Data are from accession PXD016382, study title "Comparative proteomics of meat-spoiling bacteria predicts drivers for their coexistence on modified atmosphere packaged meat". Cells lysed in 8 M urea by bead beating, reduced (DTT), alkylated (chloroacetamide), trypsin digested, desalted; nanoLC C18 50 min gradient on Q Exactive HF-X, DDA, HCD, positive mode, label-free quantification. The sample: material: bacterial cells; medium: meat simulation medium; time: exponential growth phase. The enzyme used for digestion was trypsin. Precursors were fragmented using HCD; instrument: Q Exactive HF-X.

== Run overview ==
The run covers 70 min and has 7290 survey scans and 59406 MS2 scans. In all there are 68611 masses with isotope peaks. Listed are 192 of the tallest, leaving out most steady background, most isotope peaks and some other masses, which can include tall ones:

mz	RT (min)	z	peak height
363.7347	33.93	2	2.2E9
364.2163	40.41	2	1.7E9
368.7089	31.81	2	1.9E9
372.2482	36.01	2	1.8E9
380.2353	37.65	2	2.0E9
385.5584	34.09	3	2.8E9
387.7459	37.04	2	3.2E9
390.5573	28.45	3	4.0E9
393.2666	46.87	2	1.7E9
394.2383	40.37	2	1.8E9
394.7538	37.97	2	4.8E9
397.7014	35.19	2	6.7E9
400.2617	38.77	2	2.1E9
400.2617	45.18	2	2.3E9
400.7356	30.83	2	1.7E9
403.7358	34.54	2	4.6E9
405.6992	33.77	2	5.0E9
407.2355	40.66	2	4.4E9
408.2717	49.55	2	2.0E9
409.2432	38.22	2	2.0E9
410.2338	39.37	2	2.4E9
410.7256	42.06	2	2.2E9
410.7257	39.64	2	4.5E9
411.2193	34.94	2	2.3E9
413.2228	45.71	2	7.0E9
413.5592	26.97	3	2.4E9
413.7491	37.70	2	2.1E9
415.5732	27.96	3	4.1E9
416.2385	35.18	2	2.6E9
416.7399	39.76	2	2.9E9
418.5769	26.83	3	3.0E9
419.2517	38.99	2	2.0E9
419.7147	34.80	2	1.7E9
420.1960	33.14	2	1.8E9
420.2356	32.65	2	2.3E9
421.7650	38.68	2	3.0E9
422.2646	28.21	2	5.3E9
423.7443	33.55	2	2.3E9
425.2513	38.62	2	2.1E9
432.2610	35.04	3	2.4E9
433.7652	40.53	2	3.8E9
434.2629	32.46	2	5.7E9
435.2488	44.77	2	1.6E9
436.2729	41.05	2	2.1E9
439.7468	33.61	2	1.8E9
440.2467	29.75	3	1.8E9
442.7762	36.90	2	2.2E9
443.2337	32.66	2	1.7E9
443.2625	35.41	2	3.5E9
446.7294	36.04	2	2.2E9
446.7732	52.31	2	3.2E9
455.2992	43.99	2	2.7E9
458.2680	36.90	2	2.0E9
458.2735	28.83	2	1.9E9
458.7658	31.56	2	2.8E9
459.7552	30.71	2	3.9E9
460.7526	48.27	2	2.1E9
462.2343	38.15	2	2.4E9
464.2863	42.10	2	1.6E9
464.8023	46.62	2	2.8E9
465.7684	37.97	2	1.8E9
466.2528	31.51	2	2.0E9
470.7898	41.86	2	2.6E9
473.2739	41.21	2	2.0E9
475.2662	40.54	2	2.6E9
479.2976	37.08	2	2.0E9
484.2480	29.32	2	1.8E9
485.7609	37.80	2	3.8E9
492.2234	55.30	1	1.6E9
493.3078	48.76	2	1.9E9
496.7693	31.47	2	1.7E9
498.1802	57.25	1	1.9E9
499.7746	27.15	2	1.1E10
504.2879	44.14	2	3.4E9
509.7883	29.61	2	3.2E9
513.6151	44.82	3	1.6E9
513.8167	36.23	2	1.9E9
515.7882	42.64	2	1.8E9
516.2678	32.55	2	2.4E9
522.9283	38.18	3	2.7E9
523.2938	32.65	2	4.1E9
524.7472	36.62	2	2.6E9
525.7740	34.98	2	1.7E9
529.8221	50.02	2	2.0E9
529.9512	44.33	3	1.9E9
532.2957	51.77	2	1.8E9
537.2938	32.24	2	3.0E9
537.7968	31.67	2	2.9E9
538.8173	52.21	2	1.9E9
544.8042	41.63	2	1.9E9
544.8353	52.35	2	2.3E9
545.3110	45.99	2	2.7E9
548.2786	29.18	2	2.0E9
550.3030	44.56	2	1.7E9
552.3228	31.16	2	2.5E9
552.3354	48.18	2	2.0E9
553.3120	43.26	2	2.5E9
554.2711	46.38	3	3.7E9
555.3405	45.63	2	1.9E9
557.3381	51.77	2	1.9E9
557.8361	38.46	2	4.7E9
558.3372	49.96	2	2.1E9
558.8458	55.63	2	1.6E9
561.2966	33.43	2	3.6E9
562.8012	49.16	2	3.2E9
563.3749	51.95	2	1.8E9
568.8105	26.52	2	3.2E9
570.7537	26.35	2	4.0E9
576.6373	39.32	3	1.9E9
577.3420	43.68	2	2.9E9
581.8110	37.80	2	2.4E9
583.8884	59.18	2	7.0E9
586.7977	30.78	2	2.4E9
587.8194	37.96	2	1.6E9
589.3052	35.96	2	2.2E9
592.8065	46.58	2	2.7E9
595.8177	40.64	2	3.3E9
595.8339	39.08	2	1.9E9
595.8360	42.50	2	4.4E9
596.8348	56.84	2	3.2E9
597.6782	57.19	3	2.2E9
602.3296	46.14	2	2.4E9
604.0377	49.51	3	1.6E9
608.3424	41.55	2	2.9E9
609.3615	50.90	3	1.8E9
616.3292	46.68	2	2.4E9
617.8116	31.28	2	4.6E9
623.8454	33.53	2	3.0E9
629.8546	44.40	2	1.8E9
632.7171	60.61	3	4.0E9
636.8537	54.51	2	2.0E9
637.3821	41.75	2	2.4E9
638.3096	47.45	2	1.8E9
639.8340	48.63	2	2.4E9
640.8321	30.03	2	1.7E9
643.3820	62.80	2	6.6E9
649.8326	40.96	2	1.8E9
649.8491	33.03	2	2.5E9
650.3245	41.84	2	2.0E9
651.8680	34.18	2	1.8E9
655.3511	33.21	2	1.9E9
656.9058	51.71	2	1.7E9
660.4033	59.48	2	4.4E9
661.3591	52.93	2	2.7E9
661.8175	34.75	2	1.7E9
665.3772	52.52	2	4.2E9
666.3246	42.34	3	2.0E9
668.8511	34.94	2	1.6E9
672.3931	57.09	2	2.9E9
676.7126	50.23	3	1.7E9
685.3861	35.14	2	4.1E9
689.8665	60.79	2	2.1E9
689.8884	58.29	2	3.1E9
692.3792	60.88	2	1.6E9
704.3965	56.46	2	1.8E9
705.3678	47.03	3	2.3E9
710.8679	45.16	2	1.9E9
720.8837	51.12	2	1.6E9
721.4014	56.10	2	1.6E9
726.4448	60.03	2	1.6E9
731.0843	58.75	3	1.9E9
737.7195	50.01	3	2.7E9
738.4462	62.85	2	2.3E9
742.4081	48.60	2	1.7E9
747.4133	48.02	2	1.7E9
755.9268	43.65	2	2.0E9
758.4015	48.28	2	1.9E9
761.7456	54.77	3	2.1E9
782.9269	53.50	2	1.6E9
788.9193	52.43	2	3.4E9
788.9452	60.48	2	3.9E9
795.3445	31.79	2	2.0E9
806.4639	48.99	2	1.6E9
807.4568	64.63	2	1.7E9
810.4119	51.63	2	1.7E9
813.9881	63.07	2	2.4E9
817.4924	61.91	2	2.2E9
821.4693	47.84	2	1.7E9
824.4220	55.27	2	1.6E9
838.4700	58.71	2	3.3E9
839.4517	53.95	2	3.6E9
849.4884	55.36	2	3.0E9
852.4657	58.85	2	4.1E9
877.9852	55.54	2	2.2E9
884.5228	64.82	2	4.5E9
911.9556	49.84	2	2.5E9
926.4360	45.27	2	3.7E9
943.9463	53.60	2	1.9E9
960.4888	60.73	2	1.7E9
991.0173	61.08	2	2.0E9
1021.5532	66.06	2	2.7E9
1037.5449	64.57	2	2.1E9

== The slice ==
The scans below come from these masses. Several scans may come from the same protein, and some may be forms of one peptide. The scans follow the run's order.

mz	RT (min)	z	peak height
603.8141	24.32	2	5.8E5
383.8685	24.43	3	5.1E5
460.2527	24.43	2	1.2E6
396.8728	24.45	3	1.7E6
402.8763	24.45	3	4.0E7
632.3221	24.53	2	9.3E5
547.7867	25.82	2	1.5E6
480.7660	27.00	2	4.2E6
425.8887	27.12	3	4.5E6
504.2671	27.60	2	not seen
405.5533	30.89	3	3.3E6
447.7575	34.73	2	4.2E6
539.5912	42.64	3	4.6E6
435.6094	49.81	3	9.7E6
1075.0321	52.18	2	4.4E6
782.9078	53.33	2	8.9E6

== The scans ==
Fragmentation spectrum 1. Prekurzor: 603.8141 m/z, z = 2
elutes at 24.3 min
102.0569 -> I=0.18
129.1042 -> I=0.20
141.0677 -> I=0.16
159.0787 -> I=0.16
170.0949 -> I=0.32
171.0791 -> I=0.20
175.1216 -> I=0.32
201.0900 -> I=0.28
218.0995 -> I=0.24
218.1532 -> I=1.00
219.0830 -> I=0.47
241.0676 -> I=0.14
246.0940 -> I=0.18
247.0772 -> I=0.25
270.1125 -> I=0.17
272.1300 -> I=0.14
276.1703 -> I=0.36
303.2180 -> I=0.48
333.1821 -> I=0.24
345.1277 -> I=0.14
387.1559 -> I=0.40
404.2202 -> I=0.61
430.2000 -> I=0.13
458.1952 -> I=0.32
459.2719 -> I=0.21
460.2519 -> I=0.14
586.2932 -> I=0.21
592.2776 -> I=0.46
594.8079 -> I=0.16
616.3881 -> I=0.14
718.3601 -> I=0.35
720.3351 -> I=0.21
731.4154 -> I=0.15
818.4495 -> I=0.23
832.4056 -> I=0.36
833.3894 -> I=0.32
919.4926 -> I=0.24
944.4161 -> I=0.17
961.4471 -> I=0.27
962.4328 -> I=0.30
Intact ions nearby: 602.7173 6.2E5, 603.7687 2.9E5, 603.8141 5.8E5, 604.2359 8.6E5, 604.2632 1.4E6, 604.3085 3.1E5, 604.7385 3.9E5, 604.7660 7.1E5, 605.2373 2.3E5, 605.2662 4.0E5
Peaks accounted for:
175.12	y1 +R
303.22	y2 +K
616.39	y5 +VVD
731.42	y6 +D
818.45	y7 +S
919.49	y8 +T
460.25	y8++
159.08	b2 +GT
141.07	b2-H2O
270.11	b3-H2O
458.20	b5-H2O
594.81	precursor-H2O++
102.06	Imm-E
Candidate peptides:
- GTETSDVVDKR, high
Source protein: Guanylate kinase (gmk, A0A1D2LYA5)

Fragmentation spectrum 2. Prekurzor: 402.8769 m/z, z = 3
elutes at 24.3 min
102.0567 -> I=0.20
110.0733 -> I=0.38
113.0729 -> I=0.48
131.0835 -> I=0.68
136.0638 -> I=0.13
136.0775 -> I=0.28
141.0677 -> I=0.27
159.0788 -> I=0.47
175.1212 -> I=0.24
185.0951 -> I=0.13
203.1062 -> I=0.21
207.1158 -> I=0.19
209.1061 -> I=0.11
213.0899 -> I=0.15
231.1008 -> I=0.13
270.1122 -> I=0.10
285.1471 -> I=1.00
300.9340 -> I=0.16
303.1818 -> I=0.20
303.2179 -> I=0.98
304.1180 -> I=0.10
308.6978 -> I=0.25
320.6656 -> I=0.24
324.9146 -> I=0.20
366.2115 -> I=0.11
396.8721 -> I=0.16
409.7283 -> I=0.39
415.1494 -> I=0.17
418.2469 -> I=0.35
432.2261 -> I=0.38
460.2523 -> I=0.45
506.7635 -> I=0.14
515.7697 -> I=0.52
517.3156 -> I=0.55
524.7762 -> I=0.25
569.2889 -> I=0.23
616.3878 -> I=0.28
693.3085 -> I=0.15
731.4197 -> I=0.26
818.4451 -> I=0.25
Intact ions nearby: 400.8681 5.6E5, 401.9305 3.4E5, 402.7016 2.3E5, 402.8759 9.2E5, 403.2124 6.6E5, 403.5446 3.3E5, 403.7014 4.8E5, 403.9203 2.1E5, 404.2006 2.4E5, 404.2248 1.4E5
The same neutral mass as scan 1, in a different charge state and at about the same time. Recurring here: that scan's b2, y1, y2, y5, y6, y7 and y8++.
Peaks accounted for:
175.12	y1 +R
303.22	y2 +K
418.25	y3 +D
517.32	y4 +V
616.39	y5 +V
308.70	y5++
731.42	y6 +D
366.21	y6++
818.45	y7 +S
409.73	y7++
460.25	y8++ +T
524.78	y9++ +E
159.08	b2 +GT
515.77	y9-H2O++
141.07	b2-H2O
270.11	b3-H2O
131.08	a2
396.87	precursor-H2O+++
203.11	int(TE-CO)
213.09	int(TE-H2O)
231.10	int(TE)
304.12	int(TSD)
102.06	Imm-E
Candidate peptides:
- GTETSDVVDKR, very high
Source protein: Guanylate kinase (gmk, A0A1D2LYA5)

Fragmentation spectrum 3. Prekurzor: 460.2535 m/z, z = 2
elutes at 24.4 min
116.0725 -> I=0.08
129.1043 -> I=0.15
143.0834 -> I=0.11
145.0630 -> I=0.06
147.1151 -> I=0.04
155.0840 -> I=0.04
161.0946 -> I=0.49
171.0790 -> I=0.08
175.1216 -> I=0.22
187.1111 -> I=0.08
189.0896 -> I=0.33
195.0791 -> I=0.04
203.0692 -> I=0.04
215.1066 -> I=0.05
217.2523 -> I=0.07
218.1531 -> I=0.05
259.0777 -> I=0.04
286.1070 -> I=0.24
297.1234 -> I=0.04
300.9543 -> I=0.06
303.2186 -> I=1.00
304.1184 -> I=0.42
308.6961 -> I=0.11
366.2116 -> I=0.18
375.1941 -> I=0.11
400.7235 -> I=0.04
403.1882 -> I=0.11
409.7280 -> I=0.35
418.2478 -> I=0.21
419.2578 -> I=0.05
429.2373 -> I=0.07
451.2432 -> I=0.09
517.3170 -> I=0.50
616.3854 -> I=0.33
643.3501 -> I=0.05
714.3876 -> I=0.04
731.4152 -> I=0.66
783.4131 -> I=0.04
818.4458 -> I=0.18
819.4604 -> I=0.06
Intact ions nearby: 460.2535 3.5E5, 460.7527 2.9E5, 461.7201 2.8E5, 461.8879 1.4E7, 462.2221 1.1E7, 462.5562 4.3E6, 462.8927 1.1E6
Against scan 2, this peptide measures about 287.12 Da lighter. The two peak together, so the shorter may have broken off the longer in the ion source. Recurring here: scan 2's y3, y4, y5, y5++, y6, y6++, y7 and y7++.
Peaks accounted for:
175.12	y1 +R
303.22	y2 +K
418.25	y3 +D
517.32	y4 +V
616.39	y5 +V
308.70	y5++
731.42	y6 +D
366.21	y6++
818.45	y7 +S
409.73	y7++
189.09	b2 +TS
304.12	b3 +D
403.19	b4 +V
714.39	y6-NH3
400.72	y7-H2O++
171.08	b2-H2O
286.11	b3-H2O
161.09	a2
375.19	a4
451.24	precursor-H2O++
187.11	int(DV-CO)
203.07	int(SD)
215.11	int(DV)
Candidate peptides:
- TSDVVDKR, very high
Source protein: Guanylate kinase (gmk, A0A1D2LYA5)

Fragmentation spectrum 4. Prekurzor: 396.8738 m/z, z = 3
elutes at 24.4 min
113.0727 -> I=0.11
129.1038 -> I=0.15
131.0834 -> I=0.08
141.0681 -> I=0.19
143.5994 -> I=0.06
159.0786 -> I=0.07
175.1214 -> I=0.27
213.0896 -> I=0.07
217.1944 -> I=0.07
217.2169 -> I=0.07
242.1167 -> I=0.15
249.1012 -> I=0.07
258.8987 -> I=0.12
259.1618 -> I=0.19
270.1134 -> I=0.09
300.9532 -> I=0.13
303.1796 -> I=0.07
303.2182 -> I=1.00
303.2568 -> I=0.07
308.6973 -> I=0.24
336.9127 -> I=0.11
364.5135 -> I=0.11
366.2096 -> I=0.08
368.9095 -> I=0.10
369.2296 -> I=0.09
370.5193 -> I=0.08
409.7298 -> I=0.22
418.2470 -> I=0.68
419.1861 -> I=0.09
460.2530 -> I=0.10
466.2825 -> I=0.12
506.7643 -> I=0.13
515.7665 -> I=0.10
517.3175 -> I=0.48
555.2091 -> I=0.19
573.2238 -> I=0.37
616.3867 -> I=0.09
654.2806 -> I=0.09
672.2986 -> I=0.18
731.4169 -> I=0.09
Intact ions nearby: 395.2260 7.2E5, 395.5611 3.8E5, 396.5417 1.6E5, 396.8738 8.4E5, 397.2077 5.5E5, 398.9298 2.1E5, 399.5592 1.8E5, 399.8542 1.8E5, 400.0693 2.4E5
Compared with scan 2, the neutral mass is about 18.01 Da lighter. The peaks in common include scan 2's y3, y4, y5, y5++, y6, y6++, y7++ and y8++. Moved by the same mass, divided by the ion's charge: that scan's y9++ to 515.77.
Peaks accounted for:
175.12	y1 +R
303.22	y2 +K
418.25	y3 +D
517.32	y4 +V
259.16	y4++
616.39	y5 +V
308.70	y5++
731.42	y6 +D
366.21	y6++
409.73	y7++ +S
460.25	y8++ +T
515.77	y9++ +E[-18.0106]
159.08	b2 +GT
270.11	b3 +E[-18.0106]
573.22	b6 +TSD
672.30	b7 +V
143.60	y2-NH3++
506.76	y9-H2O++
141.07	b2-H2O
555.21	b6-H2O
654.28	b7-H2O
131.08	a2
242.12	a3
213.09	int(TE[-18.0106])
Candidate peptides:
- GTE[-18.0106]TSDVVDKR, moderate
- GTET[-18.0106]SDVVDKR, very low
- GT[-18.0106]ETSDVVDKR, very low
The site of the modification is ambiguous.
Source protein: Guanylate kinase (gmk, A0A1D2LYA5)

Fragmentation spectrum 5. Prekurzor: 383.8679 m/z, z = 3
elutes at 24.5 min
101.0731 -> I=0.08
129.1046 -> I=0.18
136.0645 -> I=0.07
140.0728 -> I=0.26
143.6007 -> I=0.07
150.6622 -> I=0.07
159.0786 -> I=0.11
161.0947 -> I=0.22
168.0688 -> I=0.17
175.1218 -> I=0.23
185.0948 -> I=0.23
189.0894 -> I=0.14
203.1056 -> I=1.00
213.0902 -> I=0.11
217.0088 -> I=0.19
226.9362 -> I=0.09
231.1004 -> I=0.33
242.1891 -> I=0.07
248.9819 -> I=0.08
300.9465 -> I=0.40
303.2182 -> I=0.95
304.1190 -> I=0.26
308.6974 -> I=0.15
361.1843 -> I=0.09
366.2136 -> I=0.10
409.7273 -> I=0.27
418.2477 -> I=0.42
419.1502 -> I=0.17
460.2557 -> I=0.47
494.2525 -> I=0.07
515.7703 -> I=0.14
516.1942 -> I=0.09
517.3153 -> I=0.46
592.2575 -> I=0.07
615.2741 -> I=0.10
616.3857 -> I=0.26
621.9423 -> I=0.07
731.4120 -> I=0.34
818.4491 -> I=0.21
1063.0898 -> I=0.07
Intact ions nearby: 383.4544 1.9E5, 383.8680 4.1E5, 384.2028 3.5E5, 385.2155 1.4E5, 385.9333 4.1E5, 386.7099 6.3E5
Relative to scan 2, this peptide measures about 57.03 Da lighter. The two peak together, so the shorter may have broken off the longer in the ion source. Shared peaks include scan 2's y4, y5, y5++, y6, y6++, y7, y7++ and y8++.
Peaks accounted for:
175.12	y1 +R
303.22	y2 +K
418.25	y3 +D
517.32	y4 +V
616.39	y5 +V
308.70	y5++
731.41	y6 +D
366.21	y6++
818.45	y7 +S
409.73	y7++
460.26	y8++ +T
231.10	b2 +TE
143.60	y2-NH3++
515.77	y9-H2O++
213.09	b2-H2O
516.19	b5-H2O
615.27	b6-H2O
203.11	a2
161.09	int(TS-CO)
189.09	int(TS)
304.12	int(TSD)
Candidate peptides:
- TETSDVVDKR, very high
Source protein: Guanylate kinase (gmk, A0A1D2LYA5)

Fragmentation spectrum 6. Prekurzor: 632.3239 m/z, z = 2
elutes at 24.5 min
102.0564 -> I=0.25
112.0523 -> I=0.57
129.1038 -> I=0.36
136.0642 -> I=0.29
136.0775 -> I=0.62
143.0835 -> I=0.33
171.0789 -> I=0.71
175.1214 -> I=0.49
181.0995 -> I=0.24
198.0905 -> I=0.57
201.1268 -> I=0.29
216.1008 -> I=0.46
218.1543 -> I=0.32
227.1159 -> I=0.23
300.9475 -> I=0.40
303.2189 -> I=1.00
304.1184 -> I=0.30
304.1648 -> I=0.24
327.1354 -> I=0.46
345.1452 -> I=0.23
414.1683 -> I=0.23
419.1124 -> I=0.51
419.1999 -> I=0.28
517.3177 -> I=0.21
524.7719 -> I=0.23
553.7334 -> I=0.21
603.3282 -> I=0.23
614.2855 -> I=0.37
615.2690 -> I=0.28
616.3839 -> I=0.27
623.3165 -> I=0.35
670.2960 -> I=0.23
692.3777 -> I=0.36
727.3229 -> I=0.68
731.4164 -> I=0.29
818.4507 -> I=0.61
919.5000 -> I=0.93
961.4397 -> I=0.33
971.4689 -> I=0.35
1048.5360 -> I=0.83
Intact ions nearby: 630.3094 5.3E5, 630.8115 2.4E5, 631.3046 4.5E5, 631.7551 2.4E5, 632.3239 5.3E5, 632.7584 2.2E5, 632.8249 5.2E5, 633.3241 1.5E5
Compared with scan 1, this peptide measures about 57.02 Da heavier. The peaks in common include that scan's y1, y2, y5, y6, y7 and y8. Shifted by that mass: scan 1's b2 to 216.10.
Peaks accounted for:
175.12	y1 +R
303.22	y2 +K
517.32	y4 +VD
616.38	y5 +V
731.42	y6 +D
818.45	y7 +S
919.50	y8 +T
1048.54	y9 +E
524.77	y9++
216.10	b2 +[+57.0215]-GT
345.15	b3 +E
961.44	b9
198.09	b2-H2O
327.14	b3-H2O
623.32	precursor-H2O++
304.12	int(TSD)
102.06	Imm-E
Candidate peptides:
- [+57.0215]-GTETSDVVDKR, moderate
Source protein: Guanylate kinase (gmk, A0A1D2LYA5), if the peptide is right

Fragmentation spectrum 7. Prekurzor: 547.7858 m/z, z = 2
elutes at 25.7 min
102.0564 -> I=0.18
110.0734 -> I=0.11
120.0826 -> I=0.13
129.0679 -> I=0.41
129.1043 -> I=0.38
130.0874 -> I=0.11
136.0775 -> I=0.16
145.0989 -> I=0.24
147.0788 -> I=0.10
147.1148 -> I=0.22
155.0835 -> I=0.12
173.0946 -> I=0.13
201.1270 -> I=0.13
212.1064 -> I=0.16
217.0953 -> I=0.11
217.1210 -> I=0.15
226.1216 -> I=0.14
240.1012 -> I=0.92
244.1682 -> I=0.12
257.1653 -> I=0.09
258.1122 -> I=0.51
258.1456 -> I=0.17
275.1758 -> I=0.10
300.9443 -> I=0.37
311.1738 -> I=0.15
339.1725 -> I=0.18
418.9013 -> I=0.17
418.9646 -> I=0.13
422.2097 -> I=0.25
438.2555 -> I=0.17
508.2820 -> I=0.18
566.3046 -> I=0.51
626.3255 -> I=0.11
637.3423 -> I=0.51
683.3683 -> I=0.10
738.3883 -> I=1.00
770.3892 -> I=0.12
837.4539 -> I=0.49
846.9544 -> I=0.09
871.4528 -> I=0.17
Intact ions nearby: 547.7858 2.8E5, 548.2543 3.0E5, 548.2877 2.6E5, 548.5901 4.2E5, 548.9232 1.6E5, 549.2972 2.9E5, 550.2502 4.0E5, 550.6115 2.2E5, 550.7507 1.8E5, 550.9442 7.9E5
Peaks accounted for:
147.11	y1 +K
275.18	y2 +Q
566.30	y4 +YQ
637.34	y5 +A
738.39	y6 +T
837.45	y7 +V
258.11	b2 +EQ
129.10	y1-H2O
130.09	y1-NH3
257.17	y2-H2O
258.15	y2-NH3
240.10	b2-H2O
339.17	b3-H2O
102.06	a1
145.10	int(TA-CO)
155.08	int(TA-H2O)
173.09	int(TA)
201.13	int(VT)
136.08	Imm-Y
Candidate peptides:
- EQVTAYQQK, very high
Source protein: Nuclease SbcCD subunit C (BTBSAS_190030, A0A2X0S0K7)

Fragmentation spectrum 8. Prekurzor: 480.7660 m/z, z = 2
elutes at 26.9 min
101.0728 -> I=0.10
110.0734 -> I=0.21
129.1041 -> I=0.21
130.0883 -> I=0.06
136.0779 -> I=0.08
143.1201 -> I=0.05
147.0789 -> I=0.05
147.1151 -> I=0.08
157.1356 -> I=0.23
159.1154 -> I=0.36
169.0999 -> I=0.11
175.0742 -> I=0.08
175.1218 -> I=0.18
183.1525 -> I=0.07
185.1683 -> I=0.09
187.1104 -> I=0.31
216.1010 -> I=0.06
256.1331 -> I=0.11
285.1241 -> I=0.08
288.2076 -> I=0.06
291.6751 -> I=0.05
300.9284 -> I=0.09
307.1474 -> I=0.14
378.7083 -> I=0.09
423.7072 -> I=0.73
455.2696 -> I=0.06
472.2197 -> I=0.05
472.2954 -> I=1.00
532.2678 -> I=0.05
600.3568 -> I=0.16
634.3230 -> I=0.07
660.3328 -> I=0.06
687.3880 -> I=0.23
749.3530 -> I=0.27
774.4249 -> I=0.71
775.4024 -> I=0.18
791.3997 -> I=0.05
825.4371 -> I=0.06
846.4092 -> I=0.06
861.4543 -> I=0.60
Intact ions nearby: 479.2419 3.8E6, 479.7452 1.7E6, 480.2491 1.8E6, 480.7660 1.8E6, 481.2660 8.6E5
Peaks accounted for:
175.12	y1 +R
288.21	y2 +L
472.30	y4 +PS
600.36	y5 +Q
687.39	y6 +S
774.42	y7 +S
861.45	y8 +S
187.11	b2 +VS
455.27	y4-NH3
291.68	y5-H2O++
378.71	y7-H2O++
169.10	b2-H2O
256.13	b3-H2O
159.12	a2
147.08	int(SS-CO)
175.07	int(SS)
216.10	int(SQ)
101.07	Imm-Q
Candidate peptides:
- VSSSQPSLR, very high
Source protein: Fatty acid-binding protein DegV (BTBSAS_20165, A0A1D2LSL7)

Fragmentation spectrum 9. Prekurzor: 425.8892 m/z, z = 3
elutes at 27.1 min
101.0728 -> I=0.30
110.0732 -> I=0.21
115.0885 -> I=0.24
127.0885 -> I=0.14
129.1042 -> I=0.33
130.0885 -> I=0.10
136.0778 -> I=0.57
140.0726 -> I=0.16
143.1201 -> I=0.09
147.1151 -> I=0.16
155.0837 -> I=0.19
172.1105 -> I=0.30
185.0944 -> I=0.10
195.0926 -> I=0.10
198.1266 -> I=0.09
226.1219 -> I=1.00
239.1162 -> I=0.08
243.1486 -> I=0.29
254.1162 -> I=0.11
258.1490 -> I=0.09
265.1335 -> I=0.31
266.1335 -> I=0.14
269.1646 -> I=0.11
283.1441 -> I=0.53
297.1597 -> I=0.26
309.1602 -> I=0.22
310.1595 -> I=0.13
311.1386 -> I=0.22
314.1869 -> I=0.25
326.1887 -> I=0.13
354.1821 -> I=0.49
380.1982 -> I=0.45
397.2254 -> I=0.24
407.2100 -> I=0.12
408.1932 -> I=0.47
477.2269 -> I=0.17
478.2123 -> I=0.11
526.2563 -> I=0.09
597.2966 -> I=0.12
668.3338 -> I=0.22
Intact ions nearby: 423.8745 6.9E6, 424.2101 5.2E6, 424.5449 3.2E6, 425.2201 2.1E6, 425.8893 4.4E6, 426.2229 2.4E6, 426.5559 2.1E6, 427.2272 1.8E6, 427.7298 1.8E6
Peaks accounted for:
147.12	y1 +K
526.26	y4 +SYE
597.30	y5 +A
668.33	y6 +A
130.09	y1-NH3
258.15	y2-H2O
283.14	b3-H2O
477.23	b5-H2O
478.21	b5-NH3
239.12	b5-H2O++
101.07	a1
110.07	Imm-H
136.08	Imm-Y
Candidate peptides:
- QTAGHIAASYEK, high
Source protein: Nuclease SbcCD subunit C (BTBSAS_190030, A0A2X0S0K7)

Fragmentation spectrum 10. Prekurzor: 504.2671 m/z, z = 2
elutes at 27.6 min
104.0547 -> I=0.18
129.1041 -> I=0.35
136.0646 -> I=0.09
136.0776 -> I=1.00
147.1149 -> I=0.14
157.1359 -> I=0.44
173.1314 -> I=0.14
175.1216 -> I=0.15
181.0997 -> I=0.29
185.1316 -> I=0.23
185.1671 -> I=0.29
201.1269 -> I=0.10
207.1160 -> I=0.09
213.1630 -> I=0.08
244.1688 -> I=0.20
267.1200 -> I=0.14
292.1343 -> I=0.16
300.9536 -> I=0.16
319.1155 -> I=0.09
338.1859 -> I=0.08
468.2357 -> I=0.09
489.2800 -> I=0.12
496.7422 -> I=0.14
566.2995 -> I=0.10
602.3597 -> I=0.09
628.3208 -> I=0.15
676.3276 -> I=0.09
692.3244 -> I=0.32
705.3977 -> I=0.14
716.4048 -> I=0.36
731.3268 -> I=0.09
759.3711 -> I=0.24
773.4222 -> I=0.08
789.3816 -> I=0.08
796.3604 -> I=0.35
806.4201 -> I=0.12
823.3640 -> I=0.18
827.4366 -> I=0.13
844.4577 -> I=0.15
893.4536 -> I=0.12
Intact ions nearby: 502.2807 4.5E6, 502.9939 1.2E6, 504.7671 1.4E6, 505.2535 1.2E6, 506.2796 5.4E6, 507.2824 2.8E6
Peaks accounted for:
147.11	y1 +K
244.17	y2 +P
602.36	y6
716.40	y7 +N
844.46	y8 +Q
292.13	b2 +YQ
129.10	y1-H2O
827.44	y8-NH3
136.08	Imm-Y
Candidate peptides:
- YQNLASSPK, very high
Source protein: DUF2508 domain-containing protein (BTBSAS_60040, A0A1D2KGL4)

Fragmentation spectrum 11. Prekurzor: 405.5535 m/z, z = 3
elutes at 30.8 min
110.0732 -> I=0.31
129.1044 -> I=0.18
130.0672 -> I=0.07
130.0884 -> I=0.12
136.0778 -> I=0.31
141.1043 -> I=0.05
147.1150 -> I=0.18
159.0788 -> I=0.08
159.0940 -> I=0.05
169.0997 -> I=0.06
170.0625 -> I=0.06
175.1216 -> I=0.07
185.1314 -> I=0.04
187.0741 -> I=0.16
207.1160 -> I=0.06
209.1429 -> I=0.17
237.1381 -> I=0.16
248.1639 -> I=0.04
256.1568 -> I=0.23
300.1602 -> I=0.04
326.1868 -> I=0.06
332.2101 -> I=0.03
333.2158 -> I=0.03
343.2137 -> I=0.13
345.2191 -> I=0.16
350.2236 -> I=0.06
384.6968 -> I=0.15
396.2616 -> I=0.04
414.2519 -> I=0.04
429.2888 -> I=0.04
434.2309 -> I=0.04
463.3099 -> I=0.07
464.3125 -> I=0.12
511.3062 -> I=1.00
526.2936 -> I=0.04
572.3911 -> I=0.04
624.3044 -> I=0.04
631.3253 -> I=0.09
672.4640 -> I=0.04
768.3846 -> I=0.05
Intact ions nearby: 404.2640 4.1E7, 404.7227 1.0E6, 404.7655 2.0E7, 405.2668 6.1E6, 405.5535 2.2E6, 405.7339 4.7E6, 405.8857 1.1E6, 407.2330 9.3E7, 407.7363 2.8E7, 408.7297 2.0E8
Peaks accounted for:
175.12	y1 +R
631.33	y6
768.38	y7 +H
384.70	y7++
434.23	y8++ +V
526.29	y10++ +AI
207.12	a2
350.22	int(IVH)
110.07	Imm-H
136.08	Imm-Y
Candidate peptides:
- YAIVHGNDAVR, very high
Source protein: Fatty acid-binding protein DegV (BTBSAS_20165, A0A1D2LSL7)

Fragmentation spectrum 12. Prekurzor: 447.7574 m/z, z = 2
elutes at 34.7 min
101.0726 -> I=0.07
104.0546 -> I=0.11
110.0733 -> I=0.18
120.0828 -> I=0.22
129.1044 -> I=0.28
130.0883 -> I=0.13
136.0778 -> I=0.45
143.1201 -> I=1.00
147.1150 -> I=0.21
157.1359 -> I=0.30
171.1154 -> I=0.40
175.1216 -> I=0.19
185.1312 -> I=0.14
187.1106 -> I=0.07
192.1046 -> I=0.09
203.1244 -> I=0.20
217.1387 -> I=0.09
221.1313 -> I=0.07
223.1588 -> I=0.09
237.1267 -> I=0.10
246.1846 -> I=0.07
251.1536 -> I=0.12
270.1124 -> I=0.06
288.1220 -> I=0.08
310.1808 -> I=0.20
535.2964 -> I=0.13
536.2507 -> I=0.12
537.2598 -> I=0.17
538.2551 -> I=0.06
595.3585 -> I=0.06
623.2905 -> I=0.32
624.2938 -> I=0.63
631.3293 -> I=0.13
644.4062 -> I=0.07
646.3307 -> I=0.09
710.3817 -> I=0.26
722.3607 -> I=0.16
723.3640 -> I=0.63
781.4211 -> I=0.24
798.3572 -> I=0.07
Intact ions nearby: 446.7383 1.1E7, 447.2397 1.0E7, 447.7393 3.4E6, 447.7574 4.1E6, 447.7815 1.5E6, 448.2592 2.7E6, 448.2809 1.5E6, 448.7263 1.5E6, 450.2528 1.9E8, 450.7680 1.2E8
Peaks accounted for:
147.12	y1 +K
310.18	y2 +Y
595.36	y5 +TAI
710.38	y6 +D
781.42	y7 +A
185.13	b2 +LA
129.10	y1-H2O
130.09	y1-NH3
157.14	a2
270.11	int(ADT-H2O)
288.12	int(ADT)
136.08	Imm-Y
Candidate peptides:
- LADTAIYK, very high
Source protein: Nuclease SbcCD subunit C (BTBSAS_190030, A0A2X0S0K7)

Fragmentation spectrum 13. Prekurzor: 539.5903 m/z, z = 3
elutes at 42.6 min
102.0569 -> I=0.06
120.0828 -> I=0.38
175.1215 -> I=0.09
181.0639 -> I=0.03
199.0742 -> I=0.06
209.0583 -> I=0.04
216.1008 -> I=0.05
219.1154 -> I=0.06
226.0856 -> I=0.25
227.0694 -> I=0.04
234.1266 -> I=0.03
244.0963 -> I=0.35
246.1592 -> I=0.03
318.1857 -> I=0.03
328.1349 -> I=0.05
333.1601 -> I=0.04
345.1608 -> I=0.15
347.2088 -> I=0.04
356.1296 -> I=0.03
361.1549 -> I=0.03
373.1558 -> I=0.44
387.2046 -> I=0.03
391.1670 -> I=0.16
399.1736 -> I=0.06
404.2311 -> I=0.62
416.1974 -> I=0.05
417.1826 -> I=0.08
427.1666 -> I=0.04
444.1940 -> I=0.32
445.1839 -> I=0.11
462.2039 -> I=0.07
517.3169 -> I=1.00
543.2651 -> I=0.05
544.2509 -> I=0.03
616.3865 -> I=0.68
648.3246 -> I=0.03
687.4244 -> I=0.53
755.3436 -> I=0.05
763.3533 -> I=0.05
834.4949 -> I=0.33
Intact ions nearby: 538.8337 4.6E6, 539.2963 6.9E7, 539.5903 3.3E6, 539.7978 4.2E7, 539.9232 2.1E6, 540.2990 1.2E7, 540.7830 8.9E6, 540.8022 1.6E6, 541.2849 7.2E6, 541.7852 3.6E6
Peaks accounted for:
175.12	y1 +R
648.32	y4 +YYF
763.35	y5 +D
755.34	b7
120.08	Imm-F
Candidate peptides:
- RPGEEEGVDYYFR, high
Source protein: Guanylate kinase (gmk, A0A1D2LYA5)

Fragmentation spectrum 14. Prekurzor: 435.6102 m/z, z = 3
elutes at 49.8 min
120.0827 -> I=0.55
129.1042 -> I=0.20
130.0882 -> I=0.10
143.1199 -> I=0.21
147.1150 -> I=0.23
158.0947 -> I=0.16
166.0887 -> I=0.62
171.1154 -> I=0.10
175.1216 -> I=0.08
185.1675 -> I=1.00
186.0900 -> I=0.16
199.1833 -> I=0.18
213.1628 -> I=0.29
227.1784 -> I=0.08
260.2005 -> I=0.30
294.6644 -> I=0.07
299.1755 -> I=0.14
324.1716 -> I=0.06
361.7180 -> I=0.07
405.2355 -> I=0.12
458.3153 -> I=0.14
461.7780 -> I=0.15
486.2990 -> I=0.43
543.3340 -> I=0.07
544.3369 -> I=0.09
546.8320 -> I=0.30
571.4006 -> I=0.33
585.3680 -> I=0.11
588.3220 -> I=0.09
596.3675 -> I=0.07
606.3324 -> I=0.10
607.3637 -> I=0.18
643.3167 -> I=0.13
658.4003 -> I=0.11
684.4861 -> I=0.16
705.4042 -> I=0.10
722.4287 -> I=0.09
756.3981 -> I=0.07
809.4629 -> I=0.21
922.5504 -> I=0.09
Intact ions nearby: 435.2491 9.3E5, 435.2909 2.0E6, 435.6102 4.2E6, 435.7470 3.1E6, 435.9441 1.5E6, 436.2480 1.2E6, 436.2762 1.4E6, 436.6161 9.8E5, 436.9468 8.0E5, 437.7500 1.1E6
Peaks accounted for:
147.12	y1 +K
260.20	y2 +L
486.30	y4 +PE
585.37	y5 +V
722.43	y6 +H
361.72	y6++
809.46	y7 +S
405.24	y7++
922.55	y8 +I
461.78	y8++
546.83	y10++ +GI
596.37	y11++ +V
213.16	b2 +LV
129.10	y1-H2O
130.09	y1-NH3
705.40	y6-NH3
185.17	a2
143.12	int(GI-CO)
171.12	int(GI)
199.18	int(II-CO)
227.18	int(II)
324.17	int(SHV)
Candidate peptides:
- LVGIISHVPELK, very high
Source protein: Nuclease SbcCD subunit C (BTBSAS_190030, A0A2X0S0K7)
Probable co-eluting peptide: NAILILGR (2+), giving y1 175.12, b2 186.09, b3 299.18, y4 458.32, y5 571.40, y6 684.49

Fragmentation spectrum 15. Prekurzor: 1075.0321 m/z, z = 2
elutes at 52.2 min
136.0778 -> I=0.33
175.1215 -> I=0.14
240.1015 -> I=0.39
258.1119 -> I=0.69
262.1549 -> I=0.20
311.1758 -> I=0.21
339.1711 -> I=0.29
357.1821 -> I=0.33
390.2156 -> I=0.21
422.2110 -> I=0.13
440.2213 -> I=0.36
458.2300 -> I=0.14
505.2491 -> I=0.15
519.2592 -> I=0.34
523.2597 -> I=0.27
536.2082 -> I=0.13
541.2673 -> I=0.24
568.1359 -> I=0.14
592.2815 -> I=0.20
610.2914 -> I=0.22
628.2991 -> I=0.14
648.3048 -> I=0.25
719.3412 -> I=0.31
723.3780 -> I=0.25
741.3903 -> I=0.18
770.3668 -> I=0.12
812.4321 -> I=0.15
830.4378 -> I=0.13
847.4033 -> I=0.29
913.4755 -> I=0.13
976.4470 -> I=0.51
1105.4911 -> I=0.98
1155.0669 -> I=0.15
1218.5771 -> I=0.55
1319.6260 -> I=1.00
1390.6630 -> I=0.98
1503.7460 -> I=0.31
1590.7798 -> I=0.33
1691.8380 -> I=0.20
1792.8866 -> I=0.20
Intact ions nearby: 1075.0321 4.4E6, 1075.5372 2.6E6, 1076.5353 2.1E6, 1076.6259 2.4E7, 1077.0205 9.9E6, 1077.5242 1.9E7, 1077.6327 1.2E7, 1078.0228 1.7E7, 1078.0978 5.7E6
Peaks accounted for:
175.12	y1 +R
262.15	y2 +S
390.22	y3 +Q
519.26	y4 +E
648.30	y5 +E
719.34	y6 +A
847.40	y7 +Q
976.45	y8 +E
1105.49	y9 +E
1218.58	y10 +L
1319.63	y11 +T
1390.66	y12 +A
1503.75	y13 +L
1590.78	y14 +S
1691.84	y15 +T
1792.89	y16 +T
258.11	b2 +EQ
357.18	b3 +V
458.23	b4 +T
830.44	b8
240.10	b2-H2O
339.17	b3-H2O
440.22	b4-H2O
541.27	b5-H2O
628.30	b6-H2O
741.39	b7-H2O
812.43	b8-H2O
913.48	b9-H2O
Candidate peptides:
- EQVTTSLATLEEQAEEQSR, very high
Source protein: Nuclease SbcCD subunit C (BTBSAS_190030, A0A2X0S0K7)

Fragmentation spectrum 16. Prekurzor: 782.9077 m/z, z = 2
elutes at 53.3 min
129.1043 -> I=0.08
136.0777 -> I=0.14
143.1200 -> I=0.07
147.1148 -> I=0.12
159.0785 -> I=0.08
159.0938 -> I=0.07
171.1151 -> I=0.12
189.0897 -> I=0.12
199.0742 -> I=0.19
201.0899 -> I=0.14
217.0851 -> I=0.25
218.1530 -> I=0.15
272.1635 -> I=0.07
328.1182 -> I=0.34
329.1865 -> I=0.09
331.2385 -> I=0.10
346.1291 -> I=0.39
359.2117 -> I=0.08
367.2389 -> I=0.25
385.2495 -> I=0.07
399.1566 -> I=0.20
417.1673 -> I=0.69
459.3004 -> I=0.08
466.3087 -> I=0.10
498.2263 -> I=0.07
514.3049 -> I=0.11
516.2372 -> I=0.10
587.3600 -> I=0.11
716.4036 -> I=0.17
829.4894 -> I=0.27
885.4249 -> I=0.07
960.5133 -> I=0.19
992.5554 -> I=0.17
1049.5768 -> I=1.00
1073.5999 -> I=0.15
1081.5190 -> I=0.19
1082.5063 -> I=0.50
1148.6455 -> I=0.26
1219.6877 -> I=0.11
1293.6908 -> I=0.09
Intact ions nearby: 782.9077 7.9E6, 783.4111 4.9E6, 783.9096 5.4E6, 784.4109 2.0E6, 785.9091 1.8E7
Peaks accounted for:
147.11	y1 +K
218.15	y2 +A
331.24	y3 +L
459.30	y4 +Q
587.36	y5 +Q
716.40	y6 +E
829.49	y7 +L
992.56	y8 +Y
1049.58	y9 +G
1148.65	y10 +V
1219.69	y11 +A
217.09	b2 +DT
346.13	b3 +E
417.17	b4 +A
516.24	b5 +V
129.10	y1-H2O
199.07	b2-H2O
328.12	b3-H2O
399.16	b4-H2O
498.23	b5-H2O
189.09	a2
143.12	int(AV-CO)
171.12	int(AV)
201.09	int(EA)
136.08	Imm-Y
Candidate peptides:
- DTEAVGYLEQQLAK, very high
Source protein: Nuclease SbcCD subunit C (BTBSAS_190030, A0A2X0S0K7)
Probable co-eluting peptide: SALGYIDTVNEAIAK (2+), giving b2 159.08, b3 272.16, b4 329.19, y9 960.51, y10 1073.60, y12 1293.69

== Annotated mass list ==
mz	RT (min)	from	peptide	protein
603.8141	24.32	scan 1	GTETSDVVDKR	gmk
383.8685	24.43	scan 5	TETSDVVDKR	gmk
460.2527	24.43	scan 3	TSDVVDKR	gmk
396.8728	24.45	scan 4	GTE[-18.0106]TSDVVDKR (site uncertain)	gmk
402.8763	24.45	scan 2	GTETSDVVDKR	gmk
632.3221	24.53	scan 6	[+57.0215]-GTETSDVVDKR (uncertain)	gmk, if the peptide is right
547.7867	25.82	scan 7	EQVTAYQQK	Nuclease SbcCD subunit C (A0A2X0S0K7)
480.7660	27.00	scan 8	VSSSQPSLR	Fatty acid-binding protein DegV (A0A1D2LSL7)
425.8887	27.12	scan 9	QTAGHIAASYEK	Nuclease SbcCD subunit C (A0A2X0S0K7)
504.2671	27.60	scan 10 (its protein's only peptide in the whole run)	YQNLASSPK	DUF2508 domain-containing protein (A0A1D2KGL4) (rests on one peptide)
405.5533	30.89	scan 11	YAIVHGNDAVR	Fatty acid-binding protein DegV (A0A1D2LSL7)
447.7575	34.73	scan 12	LADTAIYK	Nuclease SbcCD subunit C (A0A2X0S0K7)
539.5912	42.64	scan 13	RPGEEEGVDYYFR	gmk
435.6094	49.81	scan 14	LVGIISHVPELK	Nuclease SbcCD subunit C (A0A2X0S0K7)
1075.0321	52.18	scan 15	EQVTTSLATLEEQAEEQSR	Nuclease SbcCD subunit C (A0A2X0S0K7)
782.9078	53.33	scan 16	DTEAVGYLEQQLAK	Nuclease SbcCD subunit C (A0A2X0S0K7)

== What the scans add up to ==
- Scans 1, 2, 3, 4, 5 and 13: 4 peptides of Guanylate kinase (gmk, A0A1D2LYA5). These scans cover residues 45-57 and 139-149 of its 206 residues. Scan 6 may belong here too.
- Scans 7, 9, 12, 14, 15 and 16: 6 peptides of Nuclease SbcCD subunit C (BTBSAS_190030, A0A2X0S0K7). These scans cover residues 179-186, 283-301, 469-482, 573-584, 768-776 and 996-1007 of its 1030 residues.
- Scans 8 and 11: 2 peptides of Fatty acid-binding protein DegV (BTBSAS_20165, A0A1D2LSL7). These scans cover residues 372-380 and 544-554 of its 603 residues.